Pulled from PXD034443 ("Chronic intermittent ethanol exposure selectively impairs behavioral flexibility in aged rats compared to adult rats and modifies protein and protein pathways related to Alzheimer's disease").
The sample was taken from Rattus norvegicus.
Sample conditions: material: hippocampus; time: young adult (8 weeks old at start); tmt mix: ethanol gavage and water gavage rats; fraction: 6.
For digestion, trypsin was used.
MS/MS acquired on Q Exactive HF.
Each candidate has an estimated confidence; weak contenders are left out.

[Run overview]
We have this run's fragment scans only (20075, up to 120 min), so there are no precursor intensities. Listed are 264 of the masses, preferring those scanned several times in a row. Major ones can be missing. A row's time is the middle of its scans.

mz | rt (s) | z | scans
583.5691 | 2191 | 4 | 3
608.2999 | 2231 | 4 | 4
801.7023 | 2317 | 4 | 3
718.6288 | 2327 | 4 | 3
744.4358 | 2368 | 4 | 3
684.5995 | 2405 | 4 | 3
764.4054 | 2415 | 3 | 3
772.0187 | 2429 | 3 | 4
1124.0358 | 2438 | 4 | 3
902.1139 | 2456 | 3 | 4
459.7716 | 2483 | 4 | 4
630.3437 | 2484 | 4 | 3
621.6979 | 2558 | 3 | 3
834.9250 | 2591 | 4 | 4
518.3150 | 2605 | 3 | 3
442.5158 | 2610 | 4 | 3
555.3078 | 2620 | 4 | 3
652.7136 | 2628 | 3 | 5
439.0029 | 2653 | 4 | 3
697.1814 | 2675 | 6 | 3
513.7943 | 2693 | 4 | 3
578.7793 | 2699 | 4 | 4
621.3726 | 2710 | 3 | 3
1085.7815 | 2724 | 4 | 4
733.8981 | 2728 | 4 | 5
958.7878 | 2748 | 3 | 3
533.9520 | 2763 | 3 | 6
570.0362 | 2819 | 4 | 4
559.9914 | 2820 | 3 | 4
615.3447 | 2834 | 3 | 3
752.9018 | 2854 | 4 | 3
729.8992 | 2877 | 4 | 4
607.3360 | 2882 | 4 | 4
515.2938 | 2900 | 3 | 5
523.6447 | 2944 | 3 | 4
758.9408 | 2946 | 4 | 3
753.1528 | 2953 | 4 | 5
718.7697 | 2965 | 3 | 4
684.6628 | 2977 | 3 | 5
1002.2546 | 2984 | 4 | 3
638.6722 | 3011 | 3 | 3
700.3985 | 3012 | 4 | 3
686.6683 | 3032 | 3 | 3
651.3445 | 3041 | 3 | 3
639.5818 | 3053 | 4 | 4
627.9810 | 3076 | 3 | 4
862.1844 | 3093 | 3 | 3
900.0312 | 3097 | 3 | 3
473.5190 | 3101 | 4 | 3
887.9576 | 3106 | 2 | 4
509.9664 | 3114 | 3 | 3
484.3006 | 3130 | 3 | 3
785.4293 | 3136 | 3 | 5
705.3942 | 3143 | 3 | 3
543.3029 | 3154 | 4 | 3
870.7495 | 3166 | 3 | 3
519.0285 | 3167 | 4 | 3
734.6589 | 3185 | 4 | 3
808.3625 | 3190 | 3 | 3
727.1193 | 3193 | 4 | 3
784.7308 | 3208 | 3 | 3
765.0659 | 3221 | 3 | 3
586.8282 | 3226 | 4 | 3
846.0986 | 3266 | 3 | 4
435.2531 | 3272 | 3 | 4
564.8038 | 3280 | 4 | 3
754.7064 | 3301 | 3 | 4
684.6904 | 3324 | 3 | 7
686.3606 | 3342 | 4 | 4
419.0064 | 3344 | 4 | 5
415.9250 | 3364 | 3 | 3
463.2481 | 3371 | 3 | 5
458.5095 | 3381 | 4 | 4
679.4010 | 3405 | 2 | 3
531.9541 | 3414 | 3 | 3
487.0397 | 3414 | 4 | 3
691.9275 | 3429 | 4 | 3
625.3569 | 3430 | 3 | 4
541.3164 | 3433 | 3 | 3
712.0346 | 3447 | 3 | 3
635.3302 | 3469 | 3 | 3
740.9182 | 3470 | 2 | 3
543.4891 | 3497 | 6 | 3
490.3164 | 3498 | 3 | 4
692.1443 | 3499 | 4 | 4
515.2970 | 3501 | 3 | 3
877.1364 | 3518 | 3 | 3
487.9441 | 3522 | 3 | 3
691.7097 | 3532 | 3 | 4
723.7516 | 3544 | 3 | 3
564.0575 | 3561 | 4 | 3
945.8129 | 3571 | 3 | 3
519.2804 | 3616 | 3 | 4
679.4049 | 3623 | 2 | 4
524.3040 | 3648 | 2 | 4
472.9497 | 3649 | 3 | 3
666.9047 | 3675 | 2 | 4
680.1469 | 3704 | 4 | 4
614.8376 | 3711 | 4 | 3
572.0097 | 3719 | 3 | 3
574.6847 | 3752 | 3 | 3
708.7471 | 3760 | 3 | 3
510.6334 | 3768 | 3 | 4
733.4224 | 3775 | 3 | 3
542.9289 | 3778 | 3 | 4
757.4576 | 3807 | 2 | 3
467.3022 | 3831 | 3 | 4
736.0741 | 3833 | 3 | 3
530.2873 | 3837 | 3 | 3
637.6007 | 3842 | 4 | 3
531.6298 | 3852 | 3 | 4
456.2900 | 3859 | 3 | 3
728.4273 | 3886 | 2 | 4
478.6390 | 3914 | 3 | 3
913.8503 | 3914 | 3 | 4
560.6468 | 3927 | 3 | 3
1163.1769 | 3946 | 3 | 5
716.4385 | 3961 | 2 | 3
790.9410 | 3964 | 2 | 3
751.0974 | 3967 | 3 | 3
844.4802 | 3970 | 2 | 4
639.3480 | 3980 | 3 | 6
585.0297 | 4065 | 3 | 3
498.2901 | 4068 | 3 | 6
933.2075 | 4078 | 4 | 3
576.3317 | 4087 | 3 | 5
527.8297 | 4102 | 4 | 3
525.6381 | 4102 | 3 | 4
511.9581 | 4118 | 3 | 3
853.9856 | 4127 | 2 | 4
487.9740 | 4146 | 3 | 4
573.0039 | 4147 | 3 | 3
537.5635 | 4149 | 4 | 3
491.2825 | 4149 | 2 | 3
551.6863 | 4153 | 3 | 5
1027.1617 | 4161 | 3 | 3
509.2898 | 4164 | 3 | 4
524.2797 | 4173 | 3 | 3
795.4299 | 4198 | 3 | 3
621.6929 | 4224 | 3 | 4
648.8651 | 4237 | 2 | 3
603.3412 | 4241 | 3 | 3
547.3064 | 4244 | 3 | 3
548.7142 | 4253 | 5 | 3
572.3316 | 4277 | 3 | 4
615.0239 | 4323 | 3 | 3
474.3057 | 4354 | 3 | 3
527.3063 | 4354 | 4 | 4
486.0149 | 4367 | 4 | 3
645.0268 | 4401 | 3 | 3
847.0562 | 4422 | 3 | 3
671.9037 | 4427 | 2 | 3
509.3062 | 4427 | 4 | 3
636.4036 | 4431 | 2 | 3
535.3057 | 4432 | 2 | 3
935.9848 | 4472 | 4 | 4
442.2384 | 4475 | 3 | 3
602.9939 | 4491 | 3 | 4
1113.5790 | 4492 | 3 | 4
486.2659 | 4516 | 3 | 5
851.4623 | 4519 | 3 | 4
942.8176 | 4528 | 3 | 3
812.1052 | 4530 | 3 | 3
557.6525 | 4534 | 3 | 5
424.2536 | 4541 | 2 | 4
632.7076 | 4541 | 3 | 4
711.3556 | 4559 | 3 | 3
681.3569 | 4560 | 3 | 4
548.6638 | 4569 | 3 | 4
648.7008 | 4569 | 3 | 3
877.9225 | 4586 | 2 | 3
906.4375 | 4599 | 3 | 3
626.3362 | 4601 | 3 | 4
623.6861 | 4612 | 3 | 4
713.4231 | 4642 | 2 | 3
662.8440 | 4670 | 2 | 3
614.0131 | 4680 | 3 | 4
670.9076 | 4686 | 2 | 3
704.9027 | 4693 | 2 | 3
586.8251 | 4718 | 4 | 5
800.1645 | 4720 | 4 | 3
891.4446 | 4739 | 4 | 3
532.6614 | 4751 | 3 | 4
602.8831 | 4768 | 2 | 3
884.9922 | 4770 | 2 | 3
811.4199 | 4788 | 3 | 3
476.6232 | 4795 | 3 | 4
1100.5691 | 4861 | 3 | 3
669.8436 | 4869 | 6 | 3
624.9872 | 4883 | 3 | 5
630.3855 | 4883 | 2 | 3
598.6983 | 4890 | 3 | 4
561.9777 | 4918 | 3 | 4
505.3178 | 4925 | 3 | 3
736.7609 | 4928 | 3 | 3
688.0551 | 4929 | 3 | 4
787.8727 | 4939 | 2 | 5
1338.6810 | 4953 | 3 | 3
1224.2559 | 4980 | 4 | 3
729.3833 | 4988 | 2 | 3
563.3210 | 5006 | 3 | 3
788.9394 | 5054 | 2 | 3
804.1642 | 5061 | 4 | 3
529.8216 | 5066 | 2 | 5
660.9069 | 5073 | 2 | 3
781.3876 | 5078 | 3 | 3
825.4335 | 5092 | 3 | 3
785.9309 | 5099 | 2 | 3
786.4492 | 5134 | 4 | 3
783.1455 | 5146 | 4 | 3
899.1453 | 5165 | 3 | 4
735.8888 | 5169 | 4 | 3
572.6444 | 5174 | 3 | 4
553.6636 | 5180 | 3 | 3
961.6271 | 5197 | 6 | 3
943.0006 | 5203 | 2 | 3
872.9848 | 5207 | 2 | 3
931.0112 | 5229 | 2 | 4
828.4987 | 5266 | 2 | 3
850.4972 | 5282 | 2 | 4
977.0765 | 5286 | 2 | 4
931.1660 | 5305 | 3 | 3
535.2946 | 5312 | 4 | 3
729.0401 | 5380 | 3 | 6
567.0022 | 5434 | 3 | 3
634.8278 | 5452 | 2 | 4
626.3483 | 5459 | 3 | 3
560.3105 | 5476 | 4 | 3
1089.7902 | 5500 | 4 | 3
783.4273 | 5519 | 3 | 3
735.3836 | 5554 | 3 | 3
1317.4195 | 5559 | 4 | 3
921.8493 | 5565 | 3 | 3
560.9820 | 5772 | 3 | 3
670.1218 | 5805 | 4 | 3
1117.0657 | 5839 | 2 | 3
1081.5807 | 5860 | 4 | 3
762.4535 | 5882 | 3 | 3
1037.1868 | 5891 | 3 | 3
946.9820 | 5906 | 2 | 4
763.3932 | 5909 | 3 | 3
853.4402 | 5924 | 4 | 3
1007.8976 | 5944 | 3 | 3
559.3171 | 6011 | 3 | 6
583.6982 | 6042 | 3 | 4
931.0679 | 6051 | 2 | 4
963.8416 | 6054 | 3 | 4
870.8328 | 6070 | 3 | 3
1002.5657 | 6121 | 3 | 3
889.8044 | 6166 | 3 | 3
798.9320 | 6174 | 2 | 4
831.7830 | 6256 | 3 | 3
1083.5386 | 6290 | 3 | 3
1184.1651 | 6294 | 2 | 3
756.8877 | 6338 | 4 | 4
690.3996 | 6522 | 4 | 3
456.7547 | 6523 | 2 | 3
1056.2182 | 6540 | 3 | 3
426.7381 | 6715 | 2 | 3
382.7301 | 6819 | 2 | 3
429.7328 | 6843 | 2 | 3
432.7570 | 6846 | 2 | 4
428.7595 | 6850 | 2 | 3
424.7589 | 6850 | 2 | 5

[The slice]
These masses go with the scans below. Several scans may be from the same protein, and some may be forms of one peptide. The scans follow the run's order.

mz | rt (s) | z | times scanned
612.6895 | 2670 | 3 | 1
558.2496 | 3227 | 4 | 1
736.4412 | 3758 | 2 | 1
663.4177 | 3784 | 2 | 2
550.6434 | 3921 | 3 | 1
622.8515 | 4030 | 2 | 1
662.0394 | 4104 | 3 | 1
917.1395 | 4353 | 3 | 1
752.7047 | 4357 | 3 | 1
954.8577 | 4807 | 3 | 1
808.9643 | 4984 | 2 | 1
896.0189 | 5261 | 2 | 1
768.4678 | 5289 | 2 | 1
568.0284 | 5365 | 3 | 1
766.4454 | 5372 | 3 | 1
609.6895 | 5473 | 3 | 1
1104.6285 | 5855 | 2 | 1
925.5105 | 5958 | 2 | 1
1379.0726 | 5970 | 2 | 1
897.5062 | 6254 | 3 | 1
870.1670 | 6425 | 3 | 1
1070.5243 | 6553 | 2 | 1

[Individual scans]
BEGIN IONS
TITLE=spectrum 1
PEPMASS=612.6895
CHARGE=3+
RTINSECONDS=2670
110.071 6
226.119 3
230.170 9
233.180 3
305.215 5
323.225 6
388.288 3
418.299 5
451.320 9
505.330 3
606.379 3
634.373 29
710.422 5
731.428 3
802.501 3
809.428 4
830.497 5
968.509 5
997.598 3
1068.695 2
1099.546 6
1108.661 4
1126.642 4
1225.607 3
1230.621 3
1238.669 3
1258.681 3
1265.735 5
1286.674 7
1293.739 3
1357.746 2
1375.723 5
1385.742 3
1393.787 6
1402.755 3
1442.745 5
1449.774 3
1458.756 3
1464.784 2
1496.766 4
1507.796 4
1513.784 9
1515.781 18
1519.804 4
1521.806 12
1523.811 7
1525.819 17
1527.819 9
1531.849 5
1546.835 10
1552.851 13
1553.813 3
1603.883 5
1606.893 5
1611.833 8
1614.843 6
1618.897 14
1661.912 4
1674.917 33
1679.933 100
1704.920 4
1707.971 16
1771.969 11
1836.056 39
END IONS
Interpretation: (tmtpro)-K(tmtpro)MEEC(cam)VK(tmtpro)
Certainty: highly likely, 90%
Source protein: A-type voltage-gated potassium channel KCND2 (Kcnd2, Q63881)
Ions assigned:
m/z 305.215: tag ion
m/z 451.320: y1
m/z 710.422: y3
m/z 968.509: y5
m/z 997.598: b3
m/z 1099.546: y6
m/z 1126.642: b4
m/z 1258.681: a5
m/z 1286.674: b5
m/z 1357.746: a6
m/z 1385.742: b6
m/z 1836.056: precursor

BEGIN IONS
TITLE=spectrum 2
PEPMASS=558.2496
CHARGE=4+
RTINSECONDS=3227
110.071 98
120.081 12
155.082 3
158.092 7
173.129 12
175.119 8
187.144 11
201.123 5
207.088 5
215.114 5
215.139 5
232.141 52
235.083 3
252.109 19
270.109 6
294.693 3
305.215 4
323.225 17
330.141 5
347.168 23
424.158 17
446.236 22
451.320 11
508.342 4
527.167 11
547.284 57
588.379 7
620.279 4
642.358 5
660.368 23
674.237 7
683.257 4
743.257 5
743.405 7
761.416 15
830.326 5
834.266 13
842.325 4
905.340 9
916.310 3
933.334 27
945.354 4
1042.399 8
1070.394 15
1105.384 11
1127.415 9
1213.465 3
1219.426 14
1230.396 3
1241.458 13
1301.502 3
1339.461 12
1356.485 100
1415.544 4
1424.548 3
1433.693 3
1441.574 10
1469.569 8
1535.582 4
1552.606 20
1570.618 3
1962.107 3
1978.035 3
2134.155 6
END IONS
Interpretation: HNC(cam)DFC(cam)VHGNDITLTVDGR
Certainty: almost certain, 99%
Source protein: Ethanolamine-phosphate cytidylyltransferase (Pcyt2, O88637)
Ions assigned:
m/z 110.071: Imm-H
m/z 120.081: Imm-F
m/z 158.092: y1-17
m/z 173.129: internal TV-28
m/z 175.119: y1
m/z 187.144: internal IT-28
m/z 201.123: internal TV
m/z 215.114: y2-17
m/z 215.139: internal IT
m/z 232.141: y2
m/z 235.083: b2-17
m/z 252.109: b2
m/z 330.141: y3-17
m/z 347.168: y3
m/z 424.158: internal HGND
m/z 446.236: y4
m/z 527.167: b4
m/z 547.284: y5
m/z 642.358: y6-18
m/z 660.368: y6
m/z 674.237: b5
m/z 743.405: y7-18
m/z 761.416: y7
m/z 834.266: b6
m/z 905.340: a7
m/z 916.310: b7-17
m/z 933.334: b7
m/z 1042.399: a8
m/z 1070.394: b8
m/z 1127.415: b9
m/z 1213.465: a10
m/z 1241.458: b10
m/z 1339.461: b11-17
m/z 1356.485: b11
m/z 1441.574: a12
m/z 1469.569: b12
m/z 1552.606: b13-18
m/z 1570.618: b13

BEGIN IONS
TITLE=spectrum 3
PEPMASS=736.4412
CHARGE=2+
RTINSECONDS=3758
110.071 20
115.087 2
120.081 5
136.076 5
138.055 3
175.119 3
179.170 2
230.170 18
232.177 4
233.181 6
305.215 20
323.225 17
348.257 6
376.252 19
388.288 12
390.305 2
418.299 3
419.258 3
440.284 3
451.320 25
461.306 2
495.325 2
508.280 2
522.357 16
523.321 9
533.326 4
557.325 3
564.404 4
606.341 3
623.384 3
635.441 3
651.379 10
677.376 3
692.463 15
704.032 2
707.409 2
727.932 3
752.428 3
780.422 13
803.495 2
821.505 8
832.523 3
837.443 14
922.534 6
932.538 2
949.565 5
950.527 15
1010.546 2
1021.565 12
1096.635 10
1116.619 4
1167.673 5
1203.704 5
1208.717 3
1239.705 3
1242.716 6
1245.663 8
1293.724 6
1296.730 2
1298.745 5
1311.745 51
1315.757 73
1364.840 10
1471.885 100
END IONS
Interpretation: (tmtpro)-AFQEGIAK(tmtpro)
Certainty: almost certain, 99%
Source protein: Tyrosine-protein kinase BAZ1B (Baz1b, A6J0E2)
Ions assigned:
m/z 120.081: Imm-F
m/z 305.215: tag ion
m/z 348.257: a1
m/z 376.252: b1
m/z 451.320: y1
m/z 495.325: a2
m/z 522.357: y2
m/z 523.321: b2
m/z 623.384: a3
m/z 635.441: y3
m/z 651.379: b3
m/z 692.463: y4
m/z 727.932: precursor-17^2
m/z 752.428: a4
m/z 780.422: b4
m/z 803.495: y5-18
m/z 821.505: y5
m/z 837.443: b5
m/z 922.534: a6
m/z 932.538: y6-17
m/z 949.565: y6
m/z 950.527: b6
m/z 1021.565: b7
m/z 1096.635: y7
m/z 1471.885: precursor

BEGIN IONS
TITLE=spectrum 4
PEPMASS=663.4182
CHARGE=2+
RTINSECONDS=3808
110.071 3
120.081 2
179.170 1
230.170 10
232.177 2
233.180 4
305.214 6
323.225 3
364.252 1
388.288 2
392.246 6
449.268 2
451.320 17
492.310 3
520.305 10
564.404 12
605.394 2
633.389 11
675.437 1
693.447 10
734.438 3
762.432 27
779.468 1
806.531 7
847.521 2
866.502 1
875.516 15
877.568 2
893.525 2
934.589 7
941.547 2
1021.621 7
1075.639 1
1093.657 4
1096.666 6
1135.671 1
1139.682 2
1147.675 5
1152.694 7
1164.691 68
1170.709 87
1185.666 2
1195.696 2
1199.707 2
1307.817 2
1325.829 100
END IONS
Interpretation: (tmtpro)-SGALELK(tmtpro)
Certainty: almost certain, 99%
Source protein: Obg-like ATPase 1 (Ola1, A0JPJ7)
Ions assigned:
m/z 305.214: tag ion
m/z 364.252: a1
m/z 392.246: b1
m/z 449.268: b2
m/z 451.320: y1
m/z 492.310: a3
m/z 520.305: b3
m/z 564.404: y2
m/z 605.394: a4
m/z 633.389: b4
m/z 675.437: y3-18
m/z 693.447: y3
m/z 734.438: a5
m/z 762.432: b5
m/z 806.531: y4
m/z 847.521: a6
m/z 875.516: b6
m/z 877.568: y5
m/z 934.589: y6
m/z 1325.829: precursor

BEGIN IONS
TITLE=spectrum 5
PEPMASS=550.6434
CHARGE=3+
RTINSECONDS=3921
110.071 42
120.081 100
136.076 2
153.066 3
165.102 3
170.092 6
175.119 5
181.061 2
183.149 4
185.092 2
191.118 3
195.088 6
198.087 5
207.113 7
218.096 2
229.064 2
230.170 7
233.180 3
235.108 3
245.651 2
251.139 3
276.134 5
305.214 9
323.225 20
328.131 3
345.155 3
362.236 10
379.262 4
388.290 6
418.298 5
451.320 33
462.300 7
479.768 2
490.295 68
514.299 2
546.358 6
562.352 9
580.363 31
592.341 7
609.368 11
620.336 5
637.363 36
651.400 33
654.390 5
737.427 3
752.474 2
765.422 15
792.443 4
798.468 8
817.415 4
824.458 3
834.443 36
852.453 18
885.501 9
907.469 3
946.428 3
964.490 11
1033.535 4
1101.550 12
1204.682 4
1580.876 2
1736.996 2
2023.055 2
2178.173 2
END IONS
Interpretation: (tmtpro)-GQFQSFAEK(tmtpro)
Certainty: almost certain, 99%
Source protein: Solute carrier family 35 member G2 (Slc35g2, Q5M7A3)
Ions assigned:
m/z 120.081: Imm-F
m/z 207.113: internal SF-28
m/z 235.108: internal SF
m/z 276.134: internal QF
m/z 305.214: tag ion
m/z 362.236: b1
m/z 451.320: y1
m/z 462.300: a2
m/z 490.295: b2
m/z 562.352: y2-18
m/z 580.363: y2
m/z 609.368: a3
m/z 620.336: b3-17
m/z 637.363: b3
m/z 651.400: y3
m/z 737.427: a4
m/z 765.422: b4
m/z 798.468: y4
m/z 824.458: a5
m/z 834.443: b5-18
m/z 852.453: b5
m/z 885.501: y5

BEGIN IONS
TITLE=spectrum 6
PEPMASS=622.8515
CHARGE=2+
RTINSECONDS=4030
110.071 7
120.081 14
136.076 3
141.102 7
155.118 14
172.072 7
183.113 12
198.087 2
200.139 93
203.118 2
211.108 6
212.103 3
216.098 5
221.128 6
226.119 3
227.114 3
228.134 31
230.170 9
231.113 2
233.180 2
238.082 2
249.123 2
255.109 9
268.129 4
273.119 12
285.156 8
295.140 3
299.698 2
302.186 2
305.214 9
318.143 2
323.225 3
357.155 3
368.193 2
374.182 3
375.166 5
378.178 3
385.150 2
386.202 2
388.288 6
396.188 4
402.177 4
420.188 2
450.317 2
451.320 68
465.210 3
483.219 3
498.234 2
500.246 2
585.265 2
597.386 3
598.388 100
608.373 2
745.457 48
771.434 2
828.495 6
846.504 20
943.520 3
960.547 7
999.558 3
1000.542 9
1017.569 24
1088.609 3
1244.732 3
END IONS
Interpretation: NIGNTFFK(tmtpro)
Certainty: almost certain, 99%
Source protein: Peptidyl-prolyl cis-trans isomerase D (Ppid, Q6DGG0)
Ions assigned:
m/z 120.081: Imm-F
m/z 172.072: internal GN
m/z 198.087: internal NT-18
m/z 200.139: a2
m/z 211.108: b2-17
m/z 216.098: internal NT
m/z 221.128: internal TF-28
m/z 228.134: b2
m/z 231.113: internal TF-18
m/z 249.123: internal TF
m/z 255.109: internal GNT-18
m/z 268.129: b3-17
m/z 273.119: internal GNT
m/z 285.156: b3
m/z 305.214: tag ion
m/z 386.202: internal IGNT
m/z 420.188: internal GNTF
m/z 451.320: y1
m/z 483.219: b5-17
m/z 500.246: b5
m/z 598.388: y2
m/z 745.457: y3
m/z 828.495: y4-18
m/z 846.504: y4
m/z 943.520: y5-17
m/z 960.547: y5
m/z 999.558: y6-18
m/z 1000.542: y6-17
m/z 1017.569: y6

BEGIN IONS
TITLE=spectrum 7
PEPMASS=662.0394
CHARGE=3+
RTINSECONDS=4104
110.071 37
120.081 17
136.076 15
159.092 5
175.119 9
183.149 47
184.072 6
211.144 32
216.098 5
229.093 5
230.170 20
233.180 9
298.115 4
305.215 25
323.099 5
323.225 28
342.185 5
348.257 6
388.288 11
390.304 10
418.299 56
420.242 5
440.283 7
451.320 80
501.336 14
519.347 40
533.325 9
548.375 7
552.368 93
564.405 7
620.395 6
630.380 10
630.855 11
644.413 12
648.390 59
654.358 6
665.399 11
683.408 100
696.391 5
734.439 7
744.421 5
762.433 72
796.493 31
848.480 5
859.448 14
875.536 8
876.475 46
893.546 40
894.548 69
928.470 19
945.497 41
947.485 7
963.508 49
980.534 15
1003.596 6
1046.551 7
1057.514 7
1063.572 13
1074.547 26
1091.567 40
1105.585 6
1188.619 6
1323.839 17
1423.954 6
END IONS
Interpretation: (tmtpro)-LTENNSQPLMTK(tmtpro)
Certainty: almost certain, 99%
Source protein: ubiquitinyl hydrolase 1 (Usp35, F1M8S4)
Ions assigned:
m/z 183.149: internal PL-28
m/z 211.144: internal PL
m/z 216.098: internal SQ
m/z 229.093: internal NN
m/z 305.215: tag ion
m/z 342.185: internal PLM
m/z 390.304: a1
m/z 418.299: b1
m/z 451.320: y1
m/z 501.336: b2-18
m/z 519.347: b2
m/z 552.368: y2
m/z 620.395: a3
m/z 630.380: b3-18
m/z 648.390: b3
m/z 665.399: y3-18
m/z 683.408: y3
m/z 734.439: a4
m/z 744.421: b4-18
m/z 762.433: b4
m/z 796.493: y4
m/z 848.480: a5
m/z 859.448: b5-17
m/z 875.536: y5-18
m/z 876.475: b5
m/z 893.546: y5
m/z 945.497: b6-18
m/z 963.508: b6
m/z 1003.596: y6-18
m/z 1063.572: a7
m/z 1074.547: b7-17
m/z 1091.567: b7
m/z 1188.619: b8

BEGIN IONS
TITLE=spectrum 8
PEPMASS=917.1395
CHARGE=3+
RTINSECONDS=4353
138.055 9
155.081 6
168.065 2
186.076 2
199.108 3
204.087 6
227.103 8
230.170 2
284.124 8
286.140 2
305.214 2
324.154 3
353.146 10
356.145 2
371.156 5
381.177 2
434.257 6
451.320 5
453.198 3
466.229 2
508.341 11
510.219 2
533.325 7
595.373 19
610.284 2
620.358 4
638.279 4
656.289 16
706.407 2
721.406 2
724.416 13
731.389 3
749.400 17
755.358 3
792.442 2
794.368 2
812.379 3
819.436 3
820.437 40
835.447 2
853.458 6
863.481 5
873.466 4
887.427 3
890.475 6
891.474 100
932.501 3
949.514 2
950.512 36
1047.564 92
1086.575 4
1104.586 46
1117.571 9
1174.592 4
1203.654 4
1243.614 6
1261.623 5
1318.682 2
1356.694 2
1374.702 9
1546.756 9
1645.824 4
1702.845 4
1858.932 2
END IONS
Interpretation: (tmtpro)-EVSEAAPEGSLGDVGPPEESGK(tmtpro)
Certainty: almost certain, 99%
Source protein: G1 to S phase transition 2 (Gspt2, A0A096MJE3)
Ions assigned:
m/z 155.081: internal GP
m/z 199.108: internal PE-28
m/z 227.103: internal PE
m/z 284.124: internal PEG
m/z 286.140: internal LGD
m/z 305.214: tag ion
m/z 324.154: internal PPE
m/z 356.145: internal PEE
m/z 371.156: internal PEGS
m/z 381.177: internal GPPE
m/z 434.257: b1
m/z 451.320: y1
m/z 453.198: internal PPEE
m/z 508.341: y2
m/z 533.325: b2
m/z 595.373: y3
m/z 620.358: b3
m/z 706.407: y4-18
m/z 721.406: a4
m/z 724.416: y4
m/z 731.389: b4-18
m/z 749.400: b4
m/z 792.442: a5
m/z 820.437: b5
m/z 835.447: y5-18
m/z 853.458: y5
m/z 863.481: a6
m/z 873.466: b6-18
m/z 891.474: b6
m/z 932.501: y6-18
m/z 950.512: y6
m/z 1047.564: y7
m/z 1086.575: y8-18
m/z 1104.586: y8
m/z 1117.571: b8
m/z 1174.592: b9
m/z 1203.654: y9
m/z 1243.614: b10-18
m/z 1261.623: b10
m/z 1318.682: y10
m/z 1356.694: b11-18
m/z 1374.702: b11
m/z 1546.756: b13
m/z 1645.824: b14
m/z 1702.845: b15
m/z 1858.932: y16

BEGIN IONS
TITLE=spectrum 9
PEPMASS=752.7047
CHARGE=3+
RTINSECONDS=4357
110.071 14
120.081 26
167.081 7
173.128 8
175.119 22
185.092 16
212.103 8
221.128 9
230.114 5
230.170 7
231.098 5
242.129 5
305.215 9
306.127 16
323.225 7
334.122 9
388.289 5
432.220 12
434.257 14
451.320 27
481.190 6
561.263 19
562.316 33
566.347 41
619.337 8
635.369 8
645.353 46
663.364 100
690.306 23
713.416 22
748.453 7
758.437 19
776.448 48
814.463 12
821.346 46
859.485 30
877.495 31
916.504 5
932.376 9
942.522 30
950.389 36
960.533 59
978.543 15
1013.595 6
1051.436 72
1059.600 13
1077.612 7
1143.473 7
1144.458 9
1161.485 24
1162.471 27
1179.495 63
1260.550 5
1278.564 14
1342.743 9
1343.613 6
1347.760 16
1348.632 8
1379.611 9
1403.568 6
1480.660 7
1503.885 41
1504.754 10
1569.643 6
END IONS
Interpretation: (tmtpro)-EQTLTTVQTEMEEQER
Certainty: almost certain, 99%
Source protein: Golgin B1 (Golgb1, G3V6A8)
Ions assigned:
m/z 175.119: y1
m/z 212.103: internal QT-18
m/z 230.114: internal QT
m/z 231.098: internal TE
m/z 305.215: tag ion
m/z 432.220: y3
m/z 434.257: b1
m/z 561.263: y4
m/z 562.316: b2
m/z 635.369: a3
m/z 645.353: b3-18
m/z 663.364: b3
m/z 690.306: y5
m/z 748.453: a4
m/z 758.437: b4-18
m/z 776.448: b4
m/z 821.346: y6
m/z 859.485: b5-18
m/z 877.495: b5
m/z 932.376: y7-18
m/z 950.389: y7
m/z 960.533: b6-18
m/z 978.543: b6
m/z 1051.436: y8
m/z 1059.600: b7-18
m/z 1077.612: b7
m/z 1161.485: y9-18
m/z 1162.471: y9-17
m/z 1179.495: y9
m/z 1260.550: y10-18
m/z 1278.564: y10
m/z 1379.611: y11
m/z 1480.660: y12

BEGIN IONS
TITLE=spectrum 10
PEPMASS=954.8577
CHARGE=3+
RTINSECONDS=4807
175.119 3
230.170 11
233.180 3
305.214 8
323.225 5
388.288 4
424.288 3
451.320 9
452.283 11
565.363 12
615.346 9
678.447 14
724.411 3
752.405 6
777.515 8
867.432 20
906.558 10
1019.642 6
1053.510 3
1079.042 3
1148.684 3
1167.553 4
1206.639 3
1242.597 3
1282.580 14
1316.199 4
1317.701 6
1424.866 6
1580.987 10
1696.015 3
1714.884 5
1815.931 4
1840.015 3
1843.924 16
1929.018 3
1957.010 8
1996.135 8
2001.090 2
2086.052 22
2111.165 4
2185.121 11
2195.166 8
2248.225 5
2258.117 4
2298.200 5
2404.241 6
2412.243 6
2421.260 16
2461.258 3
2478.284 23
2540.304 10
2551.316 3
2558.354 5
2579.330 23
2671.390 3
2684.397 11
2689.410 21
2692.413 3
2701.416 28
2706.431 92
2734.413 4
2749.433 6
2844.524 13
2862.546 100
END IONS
Interpretation: (tmtpro)-FYHDWNDK(tmtpro)EIEVLNK(tmtpro)
Certainty: almost certain, 99%
Source protein: Obg-like ATPase 1 (Ola1, A0JPJ7)
Ions assigned:
m/z 305.214: tag ion
m/z 424.288: a1
m/z 451.320: y1
m/z 452.283: b1
m/z 565.363: y2
m/z 615.346: b2
m/z 678.447: y3
m/z 724.411: a3
m/z 752.405: b3
m/z 777.515: y4
m/z 867.432: b4
m/z 906.558: y5
m/z 1019.642: y6
m/z 1053.510: b5
m/z 1148.684: y7
m/z 1167.553: b6
m/z 1282.580: b7
m/z 1580.987: y8
m/z 1696.015: y9
m/z 1714.884: b8
m/z 1815.931: a9
m/z 1843.924: b9
m/z 1929.018: a10
m/z 1957.010: b10
m/z 1996.135: y11
m/z 2086.052: b11
m/z 2111.165: y12
m/z 2185.121: b12
m/z 2248.225: y13
m/z 2298.200: b13
m/z 2412.243: b14
m/z 2862.546: precursor

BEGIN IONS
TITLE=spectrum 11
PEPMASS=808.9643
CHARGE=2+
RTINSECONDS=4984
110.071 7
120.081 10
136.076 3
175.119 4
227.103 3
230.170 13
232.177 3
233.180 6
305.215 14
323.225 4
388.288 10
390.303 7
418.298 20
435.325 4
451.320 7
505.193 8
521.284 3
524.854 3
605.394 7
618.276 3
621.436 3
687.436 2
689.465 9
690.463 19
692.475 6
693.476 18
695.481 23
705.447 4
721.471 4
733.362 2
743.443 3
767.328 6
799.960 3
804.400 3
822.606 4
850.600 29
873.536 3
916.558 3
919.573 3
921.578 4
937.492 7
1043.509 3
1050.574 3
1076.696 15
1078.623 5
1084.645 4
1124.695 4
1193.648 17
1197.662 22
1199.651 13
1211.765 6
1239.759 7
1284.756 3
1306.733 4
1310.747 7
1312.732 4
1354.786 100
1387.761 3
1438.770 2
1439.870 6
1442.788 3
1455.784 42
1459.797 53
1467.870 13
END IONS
Interpretation: (tmtpro)-LK(tmtpro)PEYDIM
Certainty: almost certain, 98%
Source protein: Obg-like ATPase 1 (Ola1, A0JPJ7)
Ions assigned:
m/z 136.076: Imm-Y
m/z 305.215: tag ion
m/z 390.303: a1
m/z 418.298: b1
m/z 505.193: internal PEYD
m/z 618.276: internal PEYDI
m/z 767.328: y6
m/z 799.960: precursor-18^2
m/z 822.606: a2
m/z 850.600: b2
m/z 1076.696: b4
m/z 1211.765: a5
m/z 1239.759: b5
m/z 1354.786: b6
m/z 1439.870: a7
m/z 1467.870: b7

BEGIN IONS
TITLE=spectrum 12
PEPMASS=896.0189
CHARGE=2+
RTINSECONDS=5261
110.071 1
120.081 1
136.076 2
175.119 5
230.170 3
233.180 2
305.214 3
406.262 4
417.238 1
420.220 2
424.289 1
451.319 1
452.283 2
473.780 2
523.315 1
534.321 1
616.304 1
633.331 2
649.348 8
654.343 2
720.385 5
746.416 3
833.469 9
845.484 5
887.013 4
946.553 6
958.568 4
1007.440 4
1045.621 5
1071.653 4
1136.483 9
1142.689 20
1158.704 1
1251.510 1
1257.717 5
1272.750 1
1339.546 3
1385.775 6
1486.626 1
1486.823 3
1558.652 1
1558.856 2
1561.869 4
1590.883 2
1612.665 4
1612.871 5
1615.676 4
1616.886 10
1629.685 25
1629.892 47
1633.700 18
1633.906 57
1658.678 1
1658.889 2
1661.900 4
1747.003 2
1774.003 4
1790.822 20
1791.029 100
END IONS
Interpretation: (tmtpro)-TQDALIVLNVSGTR
Certainty: almost certain, 99%
Source protein: A-type voltage-gated potassium channel KCND2 (Kcnd2, Q63881)
Ions assigned:
m/z 175.119: y1
m/z 305.214: tag ion
m/z 406.262: b1
m/z 420.220: y4
m/z 534.321: b2
m/z 616.304: y6-17
m/z 633.331: y6
m/z 649.348: b3
m/z 720.385: b4
m/z 746.416: y7
m/z 833.469: b5
m/z 845.484: y8
m/z 887.013: precursor-18^2
m/z 946.553: b6
m/z 958.568: y9
m/z 1045.621: b7
m/z 1071.653: y10
m/z 1142.689: y11
m/z 1158.704: b8
m/z 1257.717: y12
m/z 1272.750: b9
m/z 1385.775: y13
m/z 1791.029: precursor

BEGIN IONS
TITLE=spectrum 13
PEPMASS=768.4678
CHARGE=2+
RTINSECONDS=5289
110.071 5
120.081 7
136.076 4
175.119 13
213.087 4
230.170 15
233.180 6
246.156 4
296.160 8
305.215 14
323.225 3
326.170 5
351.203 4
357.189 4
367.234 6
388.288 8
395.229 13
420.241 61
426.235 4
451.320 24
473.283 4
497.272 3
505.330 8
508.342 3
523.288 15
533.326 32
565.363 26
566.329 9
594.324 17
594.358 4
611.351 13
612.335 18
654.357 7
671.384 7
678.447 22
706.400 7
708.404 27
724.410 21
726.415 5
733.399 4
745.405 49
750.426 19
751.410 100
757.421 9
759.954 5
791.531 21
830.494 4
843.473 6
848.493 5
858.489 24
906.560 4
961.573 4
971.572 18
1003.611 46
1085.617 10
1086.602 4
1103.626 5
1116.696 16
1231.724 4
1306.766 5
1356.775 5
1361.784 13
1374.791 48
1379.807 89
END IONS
Interpretation: (tmtpro)-DLPDILNK(tmtpro)
Certainty: almost certain, 99%
Source protein: Ral GTPase-activating protein subunit alpha-1 (Ralgapa1, O55007)
Ions assigned:
m/z 305.215: tag ion
m/z 326.170: internal LPD
m/z 420.241: b1
m/z 451.320: y1
m/z 505.330: a2
m/z 533.326: b2
m/z 565.363: y2
m/z 678.447: y3
m/z 745.405: b4
m/z 759.954: precursor-17^2
m/z 791.531: y4
m/z 830.494: a5
m/z 858.489: b5
m/z 906.560: y5
m/z 971.572: b6
m/z 1003.611: y6
m/z 1085.617: b7
m/z 1116.696: y7

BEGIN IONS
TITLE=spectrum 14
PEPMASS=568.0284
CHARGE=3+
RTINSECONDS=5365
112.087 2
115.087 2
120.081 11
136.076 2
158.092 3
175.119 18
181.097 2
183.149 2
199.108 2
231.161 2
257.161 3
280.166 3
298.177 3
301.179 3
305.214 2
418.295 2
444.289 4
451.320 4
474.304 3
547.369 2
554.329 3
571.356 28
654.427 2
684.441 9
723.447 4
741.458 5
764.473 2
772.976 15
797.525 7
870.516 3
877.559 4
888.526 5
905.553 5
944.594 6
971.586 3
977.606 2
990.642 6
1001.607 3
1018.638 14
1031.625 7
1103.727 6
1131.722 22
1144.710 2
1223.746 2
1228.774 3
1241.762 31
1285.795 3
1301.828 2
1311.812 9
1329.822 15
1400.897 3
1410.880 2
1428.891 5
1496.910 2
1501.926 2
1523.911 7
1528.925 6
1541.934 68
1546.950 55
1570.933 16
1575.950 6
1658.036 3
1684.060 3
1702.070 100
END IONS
Interpretation: (tmtpro)-RPLSFLLPTVVR
Certainty: almost certain, 99%
Source protein: Glutathione hydrolase 7 (Ggt7, Q99MZ4)
Ions assigned:
m/z 112.087: Imm-R-17
m/z 120.081: Imm-F
m/z 158.092: y1-17
m/z 175.119: y1
m/z 231.161: b1^2
m/z 257.161: y2-17
m/z 280.166: internal PLS-18
m/z 298.177: internal PLS
m/z 305.214: tag ion
m/z 474.304: y4
m/z 554.329: y5-17
m/z 571.356: y5
m/z 654.427: b3-17
m/z 684.441: y6
m/z 741.458: b4-17
m/z 797.525: y7
m/z 877.559: a5
m/z 888.526: b5-17
m/z 905.553: b5
m/z 944.594: y8
m/z 990.642: a6
m/z 1001.607: b6-17
m/z 1018.638: b6
m/z 1031.625: y9
m/z 1103.727: a7
m/z 1131.722: b7
m/z 1144.710: y10
m/z 1223.746: y11-18
m/z 1228.774: b8
m/z 1241.762: y11
m/z 1301.828: a9
m/z 1311.812: b9-18
m/z 1329.822: b9
m/z 1400.897: a10
m/z 1410.880: b10-18
m/z 1428.891: b10
m/z 1702.070: precursor

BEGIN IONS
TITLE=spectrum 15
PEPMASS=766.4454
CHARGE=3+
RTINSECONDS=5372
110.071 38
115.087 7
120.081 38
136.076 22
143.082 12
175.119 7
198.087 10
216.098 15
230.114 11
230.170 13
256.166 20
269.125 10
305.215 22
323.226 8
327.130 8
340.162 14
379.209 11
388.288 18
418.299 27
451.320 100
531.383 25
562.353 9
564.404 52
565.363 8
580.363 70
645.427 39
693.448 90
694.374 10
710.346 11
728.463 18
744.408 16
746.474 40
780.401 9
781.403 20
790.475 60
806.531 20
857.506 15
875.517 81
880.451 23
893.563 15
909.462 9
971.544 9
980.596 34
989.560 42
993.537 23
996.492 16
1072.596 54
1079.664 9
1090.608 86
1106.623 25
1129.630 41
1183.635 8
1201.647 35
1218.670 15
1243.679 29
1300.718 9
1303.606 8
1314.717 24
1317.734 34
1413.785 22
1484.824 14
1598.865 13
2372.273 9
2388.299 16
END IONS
Interpretation: (tmtpro)-ILNTENTQVSSIIEK(tmtpro)
Certainty: almost certain, 99%
Source protein: Glutamate receptor ionotropic, kainate 2 (Grik2, P42260)
Ions assigned:
m/z 198.087: internal NT-18
m/z 216.098: internal NT
m/z 230.114: internal TQ
m/z 305.215: tag ion
m/z 418.299: b1
m/z 451.320: y1
m/z 531.383: b2
m/z 562.353: y2-18
m/z 580.363: y2
m/z 645.427: b3
m/z 693.448: y3
m/z 728.463: b4-18
m/z 746.474: b4
m/z 806.531: y4
m/z 857.506: b5-18
m/z 875.517: b5
m/z 893.563: y5
m/z 971.544: b6-18
m/z 980.596: y6
m/z 989.560: b6
m/z 1072.596: b7-18
m/z 1079.664: y7
m/z 1090.608: b7
m/z 1201.647: b8-17
m/z 1218.670: b8
m/z 1300.718: b9-17
m/z 1317.734: b9

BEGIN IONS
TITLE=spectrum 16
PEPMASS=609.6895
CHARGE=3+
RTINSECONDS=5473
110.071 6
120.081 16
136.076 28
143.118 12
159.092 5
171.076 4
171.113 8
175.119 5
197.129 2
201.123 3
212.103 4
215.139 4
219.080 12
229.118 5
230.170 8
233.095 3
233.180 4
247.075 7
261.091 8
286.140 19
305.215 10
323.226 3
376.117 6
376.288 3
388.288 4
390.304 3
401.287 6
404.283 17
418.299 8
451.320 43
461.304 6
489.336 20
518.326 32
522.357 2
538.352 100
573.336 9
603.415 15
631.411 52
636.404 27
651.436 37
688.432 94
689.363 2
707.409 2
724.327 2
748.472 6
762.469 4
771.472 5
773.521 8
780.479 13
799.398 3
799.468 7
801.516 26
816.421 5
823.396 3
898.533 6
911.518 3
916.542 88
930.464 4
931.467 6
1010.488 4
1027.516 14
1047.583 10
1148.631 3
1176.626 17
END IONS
Interpretation: none found

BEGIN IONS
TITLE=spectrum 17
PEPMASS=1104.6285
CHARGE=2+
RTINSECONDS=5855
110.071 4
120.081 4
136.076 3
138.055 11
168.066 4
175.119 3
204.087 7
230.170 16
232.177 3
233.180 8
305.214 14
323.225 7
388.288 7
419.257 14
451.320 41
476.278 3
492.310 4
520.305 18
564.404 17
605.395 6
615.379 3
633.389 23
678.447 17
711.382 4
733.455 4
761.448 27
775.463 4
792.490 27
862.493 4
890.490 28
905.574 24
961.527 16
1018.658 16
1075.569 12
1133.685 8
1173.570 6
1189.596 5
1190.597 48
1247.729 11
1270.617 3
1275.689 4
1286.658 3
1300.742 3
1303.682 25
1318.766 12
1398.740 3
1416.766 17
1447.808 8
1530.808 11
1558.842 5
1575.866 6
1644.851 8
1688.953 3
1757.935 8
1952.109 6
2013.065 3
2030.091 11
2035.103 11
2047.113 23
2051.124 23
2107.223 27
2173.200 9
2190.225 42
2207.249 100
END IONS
Interpretation: (tmtpro)-NTLQEANDILNNLK(tmtpro)
Certainty: almost certain, 99%
Source protein: Laminin subunit gamma-1 (Lamc1, F1MAA7)
Ions assigned:
m/z 305.214: tag ion
m/z 419.257: b1
m/z 451.320: y1
m/z 492.310: a2
m/z 520.305: b2
m/z 564.404: y2
m/z 605.395: a3
m/z 615.379: b3-18
m/z 633.389: b3
m/z 678.447: y3
m/z 733.455: a4
m/z 761.448: b4
m/z 775.463: y4-17
m/z 792.490: y4
m/z 862.493: a5
m/z 890.490: b5
m/z 905.574: y5
m/z 961.527: b6
m/z 1018.658: y6
m/z 1075.569: b7
m/z 1133.685: y7
m/z 1173.570: b8-17
m/z 1190.597: b8
m/z 1247.729: y8
m/z 1275.689: a9
m/z 1286.658: b9-17
m/z 1303.682: b9
m/z 1318.766: y9
m/z 1416.766: b10
m/z 1447.808: y10
m/z 1530.808: b11
m/z 1558.842: y11-17
m/z 1575.866: y11
m/z 1644.851: b12
m/z 1688.953: y12
m/z 1757.935: b13

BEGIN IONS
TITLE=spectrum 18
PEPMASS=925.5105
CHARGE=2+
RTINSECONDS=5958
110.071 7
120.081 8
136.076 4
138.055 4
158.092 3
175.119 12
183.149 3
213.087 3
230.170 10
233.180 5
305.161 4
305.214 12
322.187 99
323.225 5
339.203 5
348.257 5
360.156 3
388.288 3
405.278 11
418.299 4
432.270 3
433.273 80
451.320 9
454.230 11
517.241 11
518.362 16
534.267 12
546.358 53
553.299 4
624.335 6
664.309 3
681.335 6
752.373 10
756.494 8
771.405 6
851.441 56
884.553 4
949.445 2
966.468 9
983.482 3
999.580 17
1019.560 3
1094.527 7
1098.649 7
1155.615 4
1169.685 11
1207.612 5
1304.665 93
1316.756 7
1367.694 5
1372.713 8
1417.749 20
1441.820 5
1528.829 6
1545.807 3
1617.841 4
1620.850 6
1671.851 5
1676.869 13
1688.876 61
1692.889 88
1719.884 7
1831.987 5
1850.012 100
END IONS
Interpretation: (tmtpro)-QIPLQDVAFPDFR
Certainty: almost certain, 99%
Source protein: Slit homolog 1 protein (Slit1, O88279)
Ions assigned:
m/z 120.081: Imm-F
m/z 158.092: y1-17
m/z 175.119: y1
m/z 213.087: internal PD
m/z 305.161: y2-17
m/z 305.214: tag ion
m/z 322.187: y2
m/z 339.203: internal PLQ
m/z 360.156: internal FPD
m/z 405.278: a1
m/z 433.273: b1
m/z 454.230: internal PLQD
m/z 517.241: y4-17
m/z 518.362: a2
m/z 534.267: y4
m/z 546.358: b2
m/z 553.299: internal PLQDV
m/z 624.335: internal PLQDVA
m/z 664.309: y5-17
m/z 681.335: y5
m/z 752.373: y6
m/z 756.494: b4
m/z 851.441: y7
m/z 884.553: b5
m/z 949.445: y8-17
m/z 966.468: y8
m/z 999.580: b6
m/z 1094.527: y9
m/z 1098.649: b7
m/z 1169.685: b8
m/z 1207.612: y10
m/z 1304.665: y11
m/z 1316.756: b9
m/z 1417.749: y12
m/z 1528.829: b11
m/z 1850.012: precursor

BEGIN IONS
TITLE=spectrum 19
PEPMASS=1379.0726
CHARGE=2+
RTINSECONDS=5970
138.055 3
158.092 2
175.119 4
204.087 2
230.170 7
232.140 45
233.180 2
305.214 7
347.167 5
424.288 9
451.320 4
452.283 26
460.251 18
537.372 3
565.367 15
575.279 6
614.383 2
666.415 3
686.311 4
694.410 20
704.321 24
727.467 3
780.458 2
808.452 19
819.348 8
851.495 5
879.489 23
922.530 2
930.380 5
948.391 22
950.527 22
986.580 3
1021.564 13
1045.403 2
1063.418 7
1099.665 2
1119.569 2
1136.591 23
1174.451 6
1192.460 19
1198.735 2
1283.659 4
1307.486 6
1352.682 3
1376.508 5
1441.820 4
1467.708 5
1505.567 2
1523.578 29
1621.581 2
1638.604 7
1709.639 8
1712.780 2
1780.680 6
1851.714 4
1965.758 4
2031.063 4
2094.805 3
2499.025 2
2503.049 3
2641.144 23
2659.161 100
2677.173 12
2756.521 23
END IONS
Interpretation: (tmtpro)-FLENAAADFS(ph)DEDEDEDIDGR
Certainty: almost certain, 99%
Source protein: Striatin (Strn, P70483)
Ions assigned:
m/z 158.092: y1-17
m/z 175.119: y1
m/z 232.140: y2
m/z 305.214: tag ion
m/z 347.167: y3
m/z 424.288: a1
m/z 452.283: b1
m/z 460.251: y4
m/z 537.372: a2
m/z 565.367: b2
m/z 575.279: y5
m/z 666.415: a3
m/z 686.311: y6-18
m/z 694.410: b3
m/z 704.321: y6
m/z 780.458: a4
m/z 808.452: b4
m/z 819.348: y7
m/z 851.495: a5
m/z 879.489: b5
m/z 922.530: a6
m/z 930.380: y8-18
m/z 948.391: y8
m/z 950.527: b6
m/z 1021.564: b7
m/z 1045.403: y9-18
m/z 1063.418: y9
m/z 1119.569: b8-17
m/z 1136.591: b8
m/z 1174.451: y10-18
m/z 1192.460: y10
m/z 1283.659: b9
m/z 1307.486: y11
m/z 1352.682: b10-98
m/z 1376.508: y12-98
m/z 1467.708: b11-98
m/z 1523.578: y13-98
m/z 1638.604: y14-98
m/z 1709.639: y15-98
m/z 1780.680: y16-98
m/z 1851.714: y17-98
m/z 1965.758: y18-98
m/z 2094.805: y19-98

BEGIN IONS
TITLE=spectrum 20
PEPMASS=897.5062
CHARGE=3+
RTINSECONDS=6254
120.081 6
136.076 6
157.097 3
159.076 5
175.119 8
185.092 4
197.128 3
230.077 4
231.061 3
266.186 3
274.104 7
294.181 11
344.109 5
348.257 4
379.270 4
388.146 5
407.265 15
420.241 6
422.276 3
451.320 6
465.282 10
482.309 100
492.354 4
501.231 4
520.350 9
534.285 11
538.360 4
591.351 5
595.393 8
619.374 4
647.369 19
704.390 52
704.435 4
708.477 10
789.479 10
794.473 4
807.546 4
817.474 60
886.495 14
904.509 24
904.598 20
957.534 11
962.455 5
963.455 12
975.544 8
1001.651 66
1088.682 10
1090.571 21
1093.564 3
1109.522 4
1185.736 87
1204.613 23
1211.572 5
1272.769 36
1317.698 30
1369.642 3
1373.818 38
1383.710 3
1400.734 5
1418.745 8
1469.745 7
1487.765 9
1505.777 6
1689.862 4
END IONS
Interpretation: (tmtpro)-DNLGISADNLTSPSPPVLIPPLR
Certainty: almost certain, 99%
Source protein: Ral GTPase-activating protein subunit alpha-1 (Ralgapa1, O55007)
Ions assigned:
m/z 157.097: internal SP-28
m/z 159.076: internal SA
m/z 175.119: y1
m/z 185.092: internal SP
m/z 197.128: internal PV
m/z 230.077: internal DN
m/z 274.104: internal SAD
m/z 294.181: internal PPV
m/z 388.146: internal SADN
m/z 407.265: internal PPVL
m/z 420.241: b1
m/z 465.282: y4-17
m/z 482.309: y4
m/z 520.350: internal PPVLI
m/z 534.285: b2
m/z 591.351: internal PSPPVL
m/z 595.393: y5
m/z 619.374: a3
m/z 647.369: b3
m/z 704.390: b4
m/z 708.477: y6
m/z 789.479: a5
m/z 807.546: y7
m/z 817.474: b5
m/z 886.495: b6-18
m/z 904.509: b6
m/z 904.598: y8
m/z 957.534: b7-18
m/z 975.544: b7
m/z 1001.651: y9
m/z 1088.682: y10
m/z 1090.571: b8
m/z 1185.736: y11
m/z 1204.613: b9
m/z 1272.769: y12
m/z 1317.698: b10
m/z 1373.818: y13
m/z 1400.734: b11-18
m/z 1418.745: b11
m/z 1487.765: b12-18
m/z 1505.777: b12
m/z 1689.862: b14

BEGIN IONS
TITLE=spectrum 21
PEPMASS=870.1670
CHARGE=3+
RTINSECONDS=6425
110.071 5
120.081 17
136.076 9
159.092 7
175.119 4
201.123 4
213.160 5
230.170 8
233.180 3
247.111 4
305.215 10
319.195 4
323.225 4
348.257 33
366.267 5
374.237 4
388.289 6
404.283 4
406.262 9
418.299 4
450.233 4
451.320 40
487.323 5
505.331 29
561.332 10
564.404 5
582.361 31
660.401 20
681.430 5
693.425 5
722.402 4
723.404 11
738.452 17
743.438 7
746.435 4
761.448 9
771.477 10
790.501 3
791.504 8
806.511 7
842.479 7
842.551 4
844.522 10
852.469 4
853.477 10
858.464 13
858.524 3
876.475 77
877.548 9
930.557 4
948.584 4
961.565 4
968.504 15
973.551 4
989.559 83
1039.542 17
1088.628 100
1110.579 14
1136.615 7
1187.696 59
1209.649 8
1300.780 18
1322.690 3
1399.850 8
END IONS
Interpretation: (tmtpro)-GAQVTDIVVLVVAADDGVMK(tmtpro)
Certainty: almost certain, 99%
Source protein: Translation initiation factor IF-2, mitochondrial (Mtif2, A0ABZ3NN93)
Ions assigned:
m/z 201.123: internal VT
m/z 213.160: internal IV
m/z 305.215: tag ion
m/z 451.320: y1
m/z 561.332: b3
m/z 582.361: y2
m/z 660.401: b4
m/z 681.430: y3
m/z 738.452: y4
m/z 743.438: b5-18
m/z 761.448: b5
m/z 853.477: y5
m/z 858.464: b6-18
m/z 876.475: b6
m/z 961.565: a7
m/z 968.504: y6
m/z 989.559: b7
m/z 1039.542: y7
m/z 1088.628: b8
m/z 1110.579: y8
m/z 1187.696: b9
m/z 1209.649: y9
m/z 1300.780: b10
m/z 1399.850: b11

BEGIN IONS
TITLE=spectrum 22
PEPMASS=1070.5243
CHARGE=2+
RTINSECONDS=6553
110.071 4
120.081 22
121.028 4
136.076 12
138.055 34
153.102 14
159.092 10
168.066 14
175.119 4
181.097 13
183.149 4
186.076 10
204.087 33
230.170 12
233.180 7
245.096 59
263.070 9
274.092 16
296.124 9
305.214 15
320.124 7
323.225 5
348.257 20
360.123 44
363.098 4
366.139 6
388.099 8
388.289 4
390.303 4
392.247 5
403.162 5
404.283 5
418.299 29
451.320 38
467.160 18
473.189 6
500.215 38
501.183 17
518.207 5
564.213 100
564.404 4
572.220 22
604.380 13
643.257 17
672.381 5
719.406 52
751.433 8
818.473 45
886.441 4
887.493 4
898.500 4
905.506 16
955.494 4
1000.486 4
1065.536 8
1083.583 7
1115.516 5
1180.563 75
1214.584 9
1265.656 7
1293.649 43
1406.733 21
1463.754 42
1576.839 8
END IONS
Interpretation: (tmtpro)-LWDVSC(cam)DLLGLPM(ox)DW
Certainty: almost certain, 99%
Source protein: RCG62303, isoform CRA_b (rCG_62303, A6HCG8)
Ions assigned:
m/z 159.092: Imm-W
m/z 245.096: internal PM(ox)
m/z 263.070: internal M(ox)D
m/z 305.214: tag ion
m/z 320.124: y2
m/z 360.123: internal PM(ox)D
m/z 363.098: internal SC(cam)D
m/z 390.303: a1
m/z 403.162: y3-64
m/z 418.299: b1
m/z 467.160: y3
m/z 500.215: y4-64
m/z 564.213: y4
m/z 604.380: b2
m/z 719.406: b3
m/z 818.473: b4
m/z 887.493: b5-18
m/z 905.506: b5
m/z 1065.536: b6
m/z 1180.563: b7
m/z 1265.656: a8
m/z 1293.649: b8
m/z 1406.733: b9
m/z 1463.754: b10
m/z 1576.839: b11

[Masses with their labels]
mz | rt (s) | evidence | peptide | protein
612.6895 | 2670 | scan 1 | (tmtpro)-K(tmtpro)MEEC(cam)VK(tmtpro) | Kcnd2
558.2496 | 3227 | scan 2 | HNC(cam)DFC(cam)VHGNDITLTVDGR | Pcyt2
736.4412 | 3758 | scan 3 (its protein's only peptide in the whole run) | (tmtpro)-AFQEGIAK(tmtpro) | Baz1b (rests on one peptide)
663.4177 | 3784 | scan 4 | (tmtpro)-SGALELK(tmtpro) | Ola1
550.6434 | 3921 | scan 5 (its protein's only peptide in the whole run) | (tmtpro)-GQFQSFAEK(tmtpro) | Slc35g2 (rests on one peptide)
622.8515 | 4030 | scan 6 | NIGNTFFK(tmtpro) | Ppid
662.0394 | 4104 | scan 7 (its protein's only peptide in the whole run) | (tmtpro)-LTENNSQPLMTK(tmtpro) | Usp35 (rests on one peptide)
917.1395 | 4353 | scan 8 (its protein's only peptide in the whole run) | (tmtpro)-EVSEAAPEGSLGDVGPPEESGK(tmtpro) | Gspt2 (rests on one peptide)
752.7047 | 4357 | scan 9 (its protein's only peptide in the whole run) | (tmtpro)-EQTLTTVQTEMEEQER | Golgb1 (rests on one peptide)
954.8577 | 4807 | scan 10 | (tmtpro)-FYHDWNDK(tmtpro)EIEVLNK(tmtpro) | Ola1
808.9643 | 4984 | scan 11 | (tmtpro)-LK(tmtpro)PEYDIM | Ola1
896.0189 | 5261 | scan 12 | (tmtpro)-TQDALIVLNVSGTR | Kcnd2
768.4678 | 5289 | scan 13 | (tmtpro)-DLPDILNK(tmtpro) | Ralgapa1
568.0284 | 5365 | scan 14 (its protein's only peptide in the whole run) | (tmtpro)-RPLSFLLPTVVR | Ggt7 (rests on one peptide)
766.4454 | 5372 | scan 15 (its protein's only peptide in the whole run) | (tmtpro)-ILNTENTQVSSIIEK(tmtpro) | Grik2 (rests on one peptide)
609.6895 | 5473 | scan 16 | unlabelled | -
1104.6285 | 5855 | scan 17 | (tmtpro)-NTLQEANDILNNLK(tmtpro) | Lamc1
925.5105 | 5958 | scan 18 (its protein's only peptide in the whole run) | (tmtpro)-QIPLQDVAFPDFR | Slit1 (rests on one peptide)
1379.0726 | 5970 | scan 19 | (tmtpro)-FLENAAADFS(ph)DEDEDEDIDGR | Strn
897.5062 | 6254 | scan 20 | (tmtpro)-DNLGISADNLTSPSPPVLIPPLR | Ralgapa1
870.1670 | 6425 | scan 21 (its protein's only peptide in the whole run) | (tmtpro)-GAQVTDIVVLVVAADDGVMK(tmtpro) | Mtif2 (rests on one peptide)
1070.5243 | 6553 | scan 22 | (tmtpro)-LWDVSC(cam)DLLGLPM(ox)DW | RCG62303, isoform CRA_b (A6HCG8)

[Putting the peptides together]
- Scans 1 and 12: 2 peptides of A-type voltage-gated potassium channel KCND2 (Kcnd2, Q63881). These scans cover residues 38-51 and 579-585 of its 630 residues.
- Scans 4, 10 and 11: 3 peptides of Obg-like ATPase 1 (Ola1, A0JPJ7). These scans cover residues 179-186, 202-216 and 264-270 of its 396 residues.
- Scans 13 and 20: 2 peptides of Ral GTPase-activating protein subunit alpha-1 (Ralgapa1, O55007). These scans cover residues 869-876 and 1102-1124 of its 2035 residues.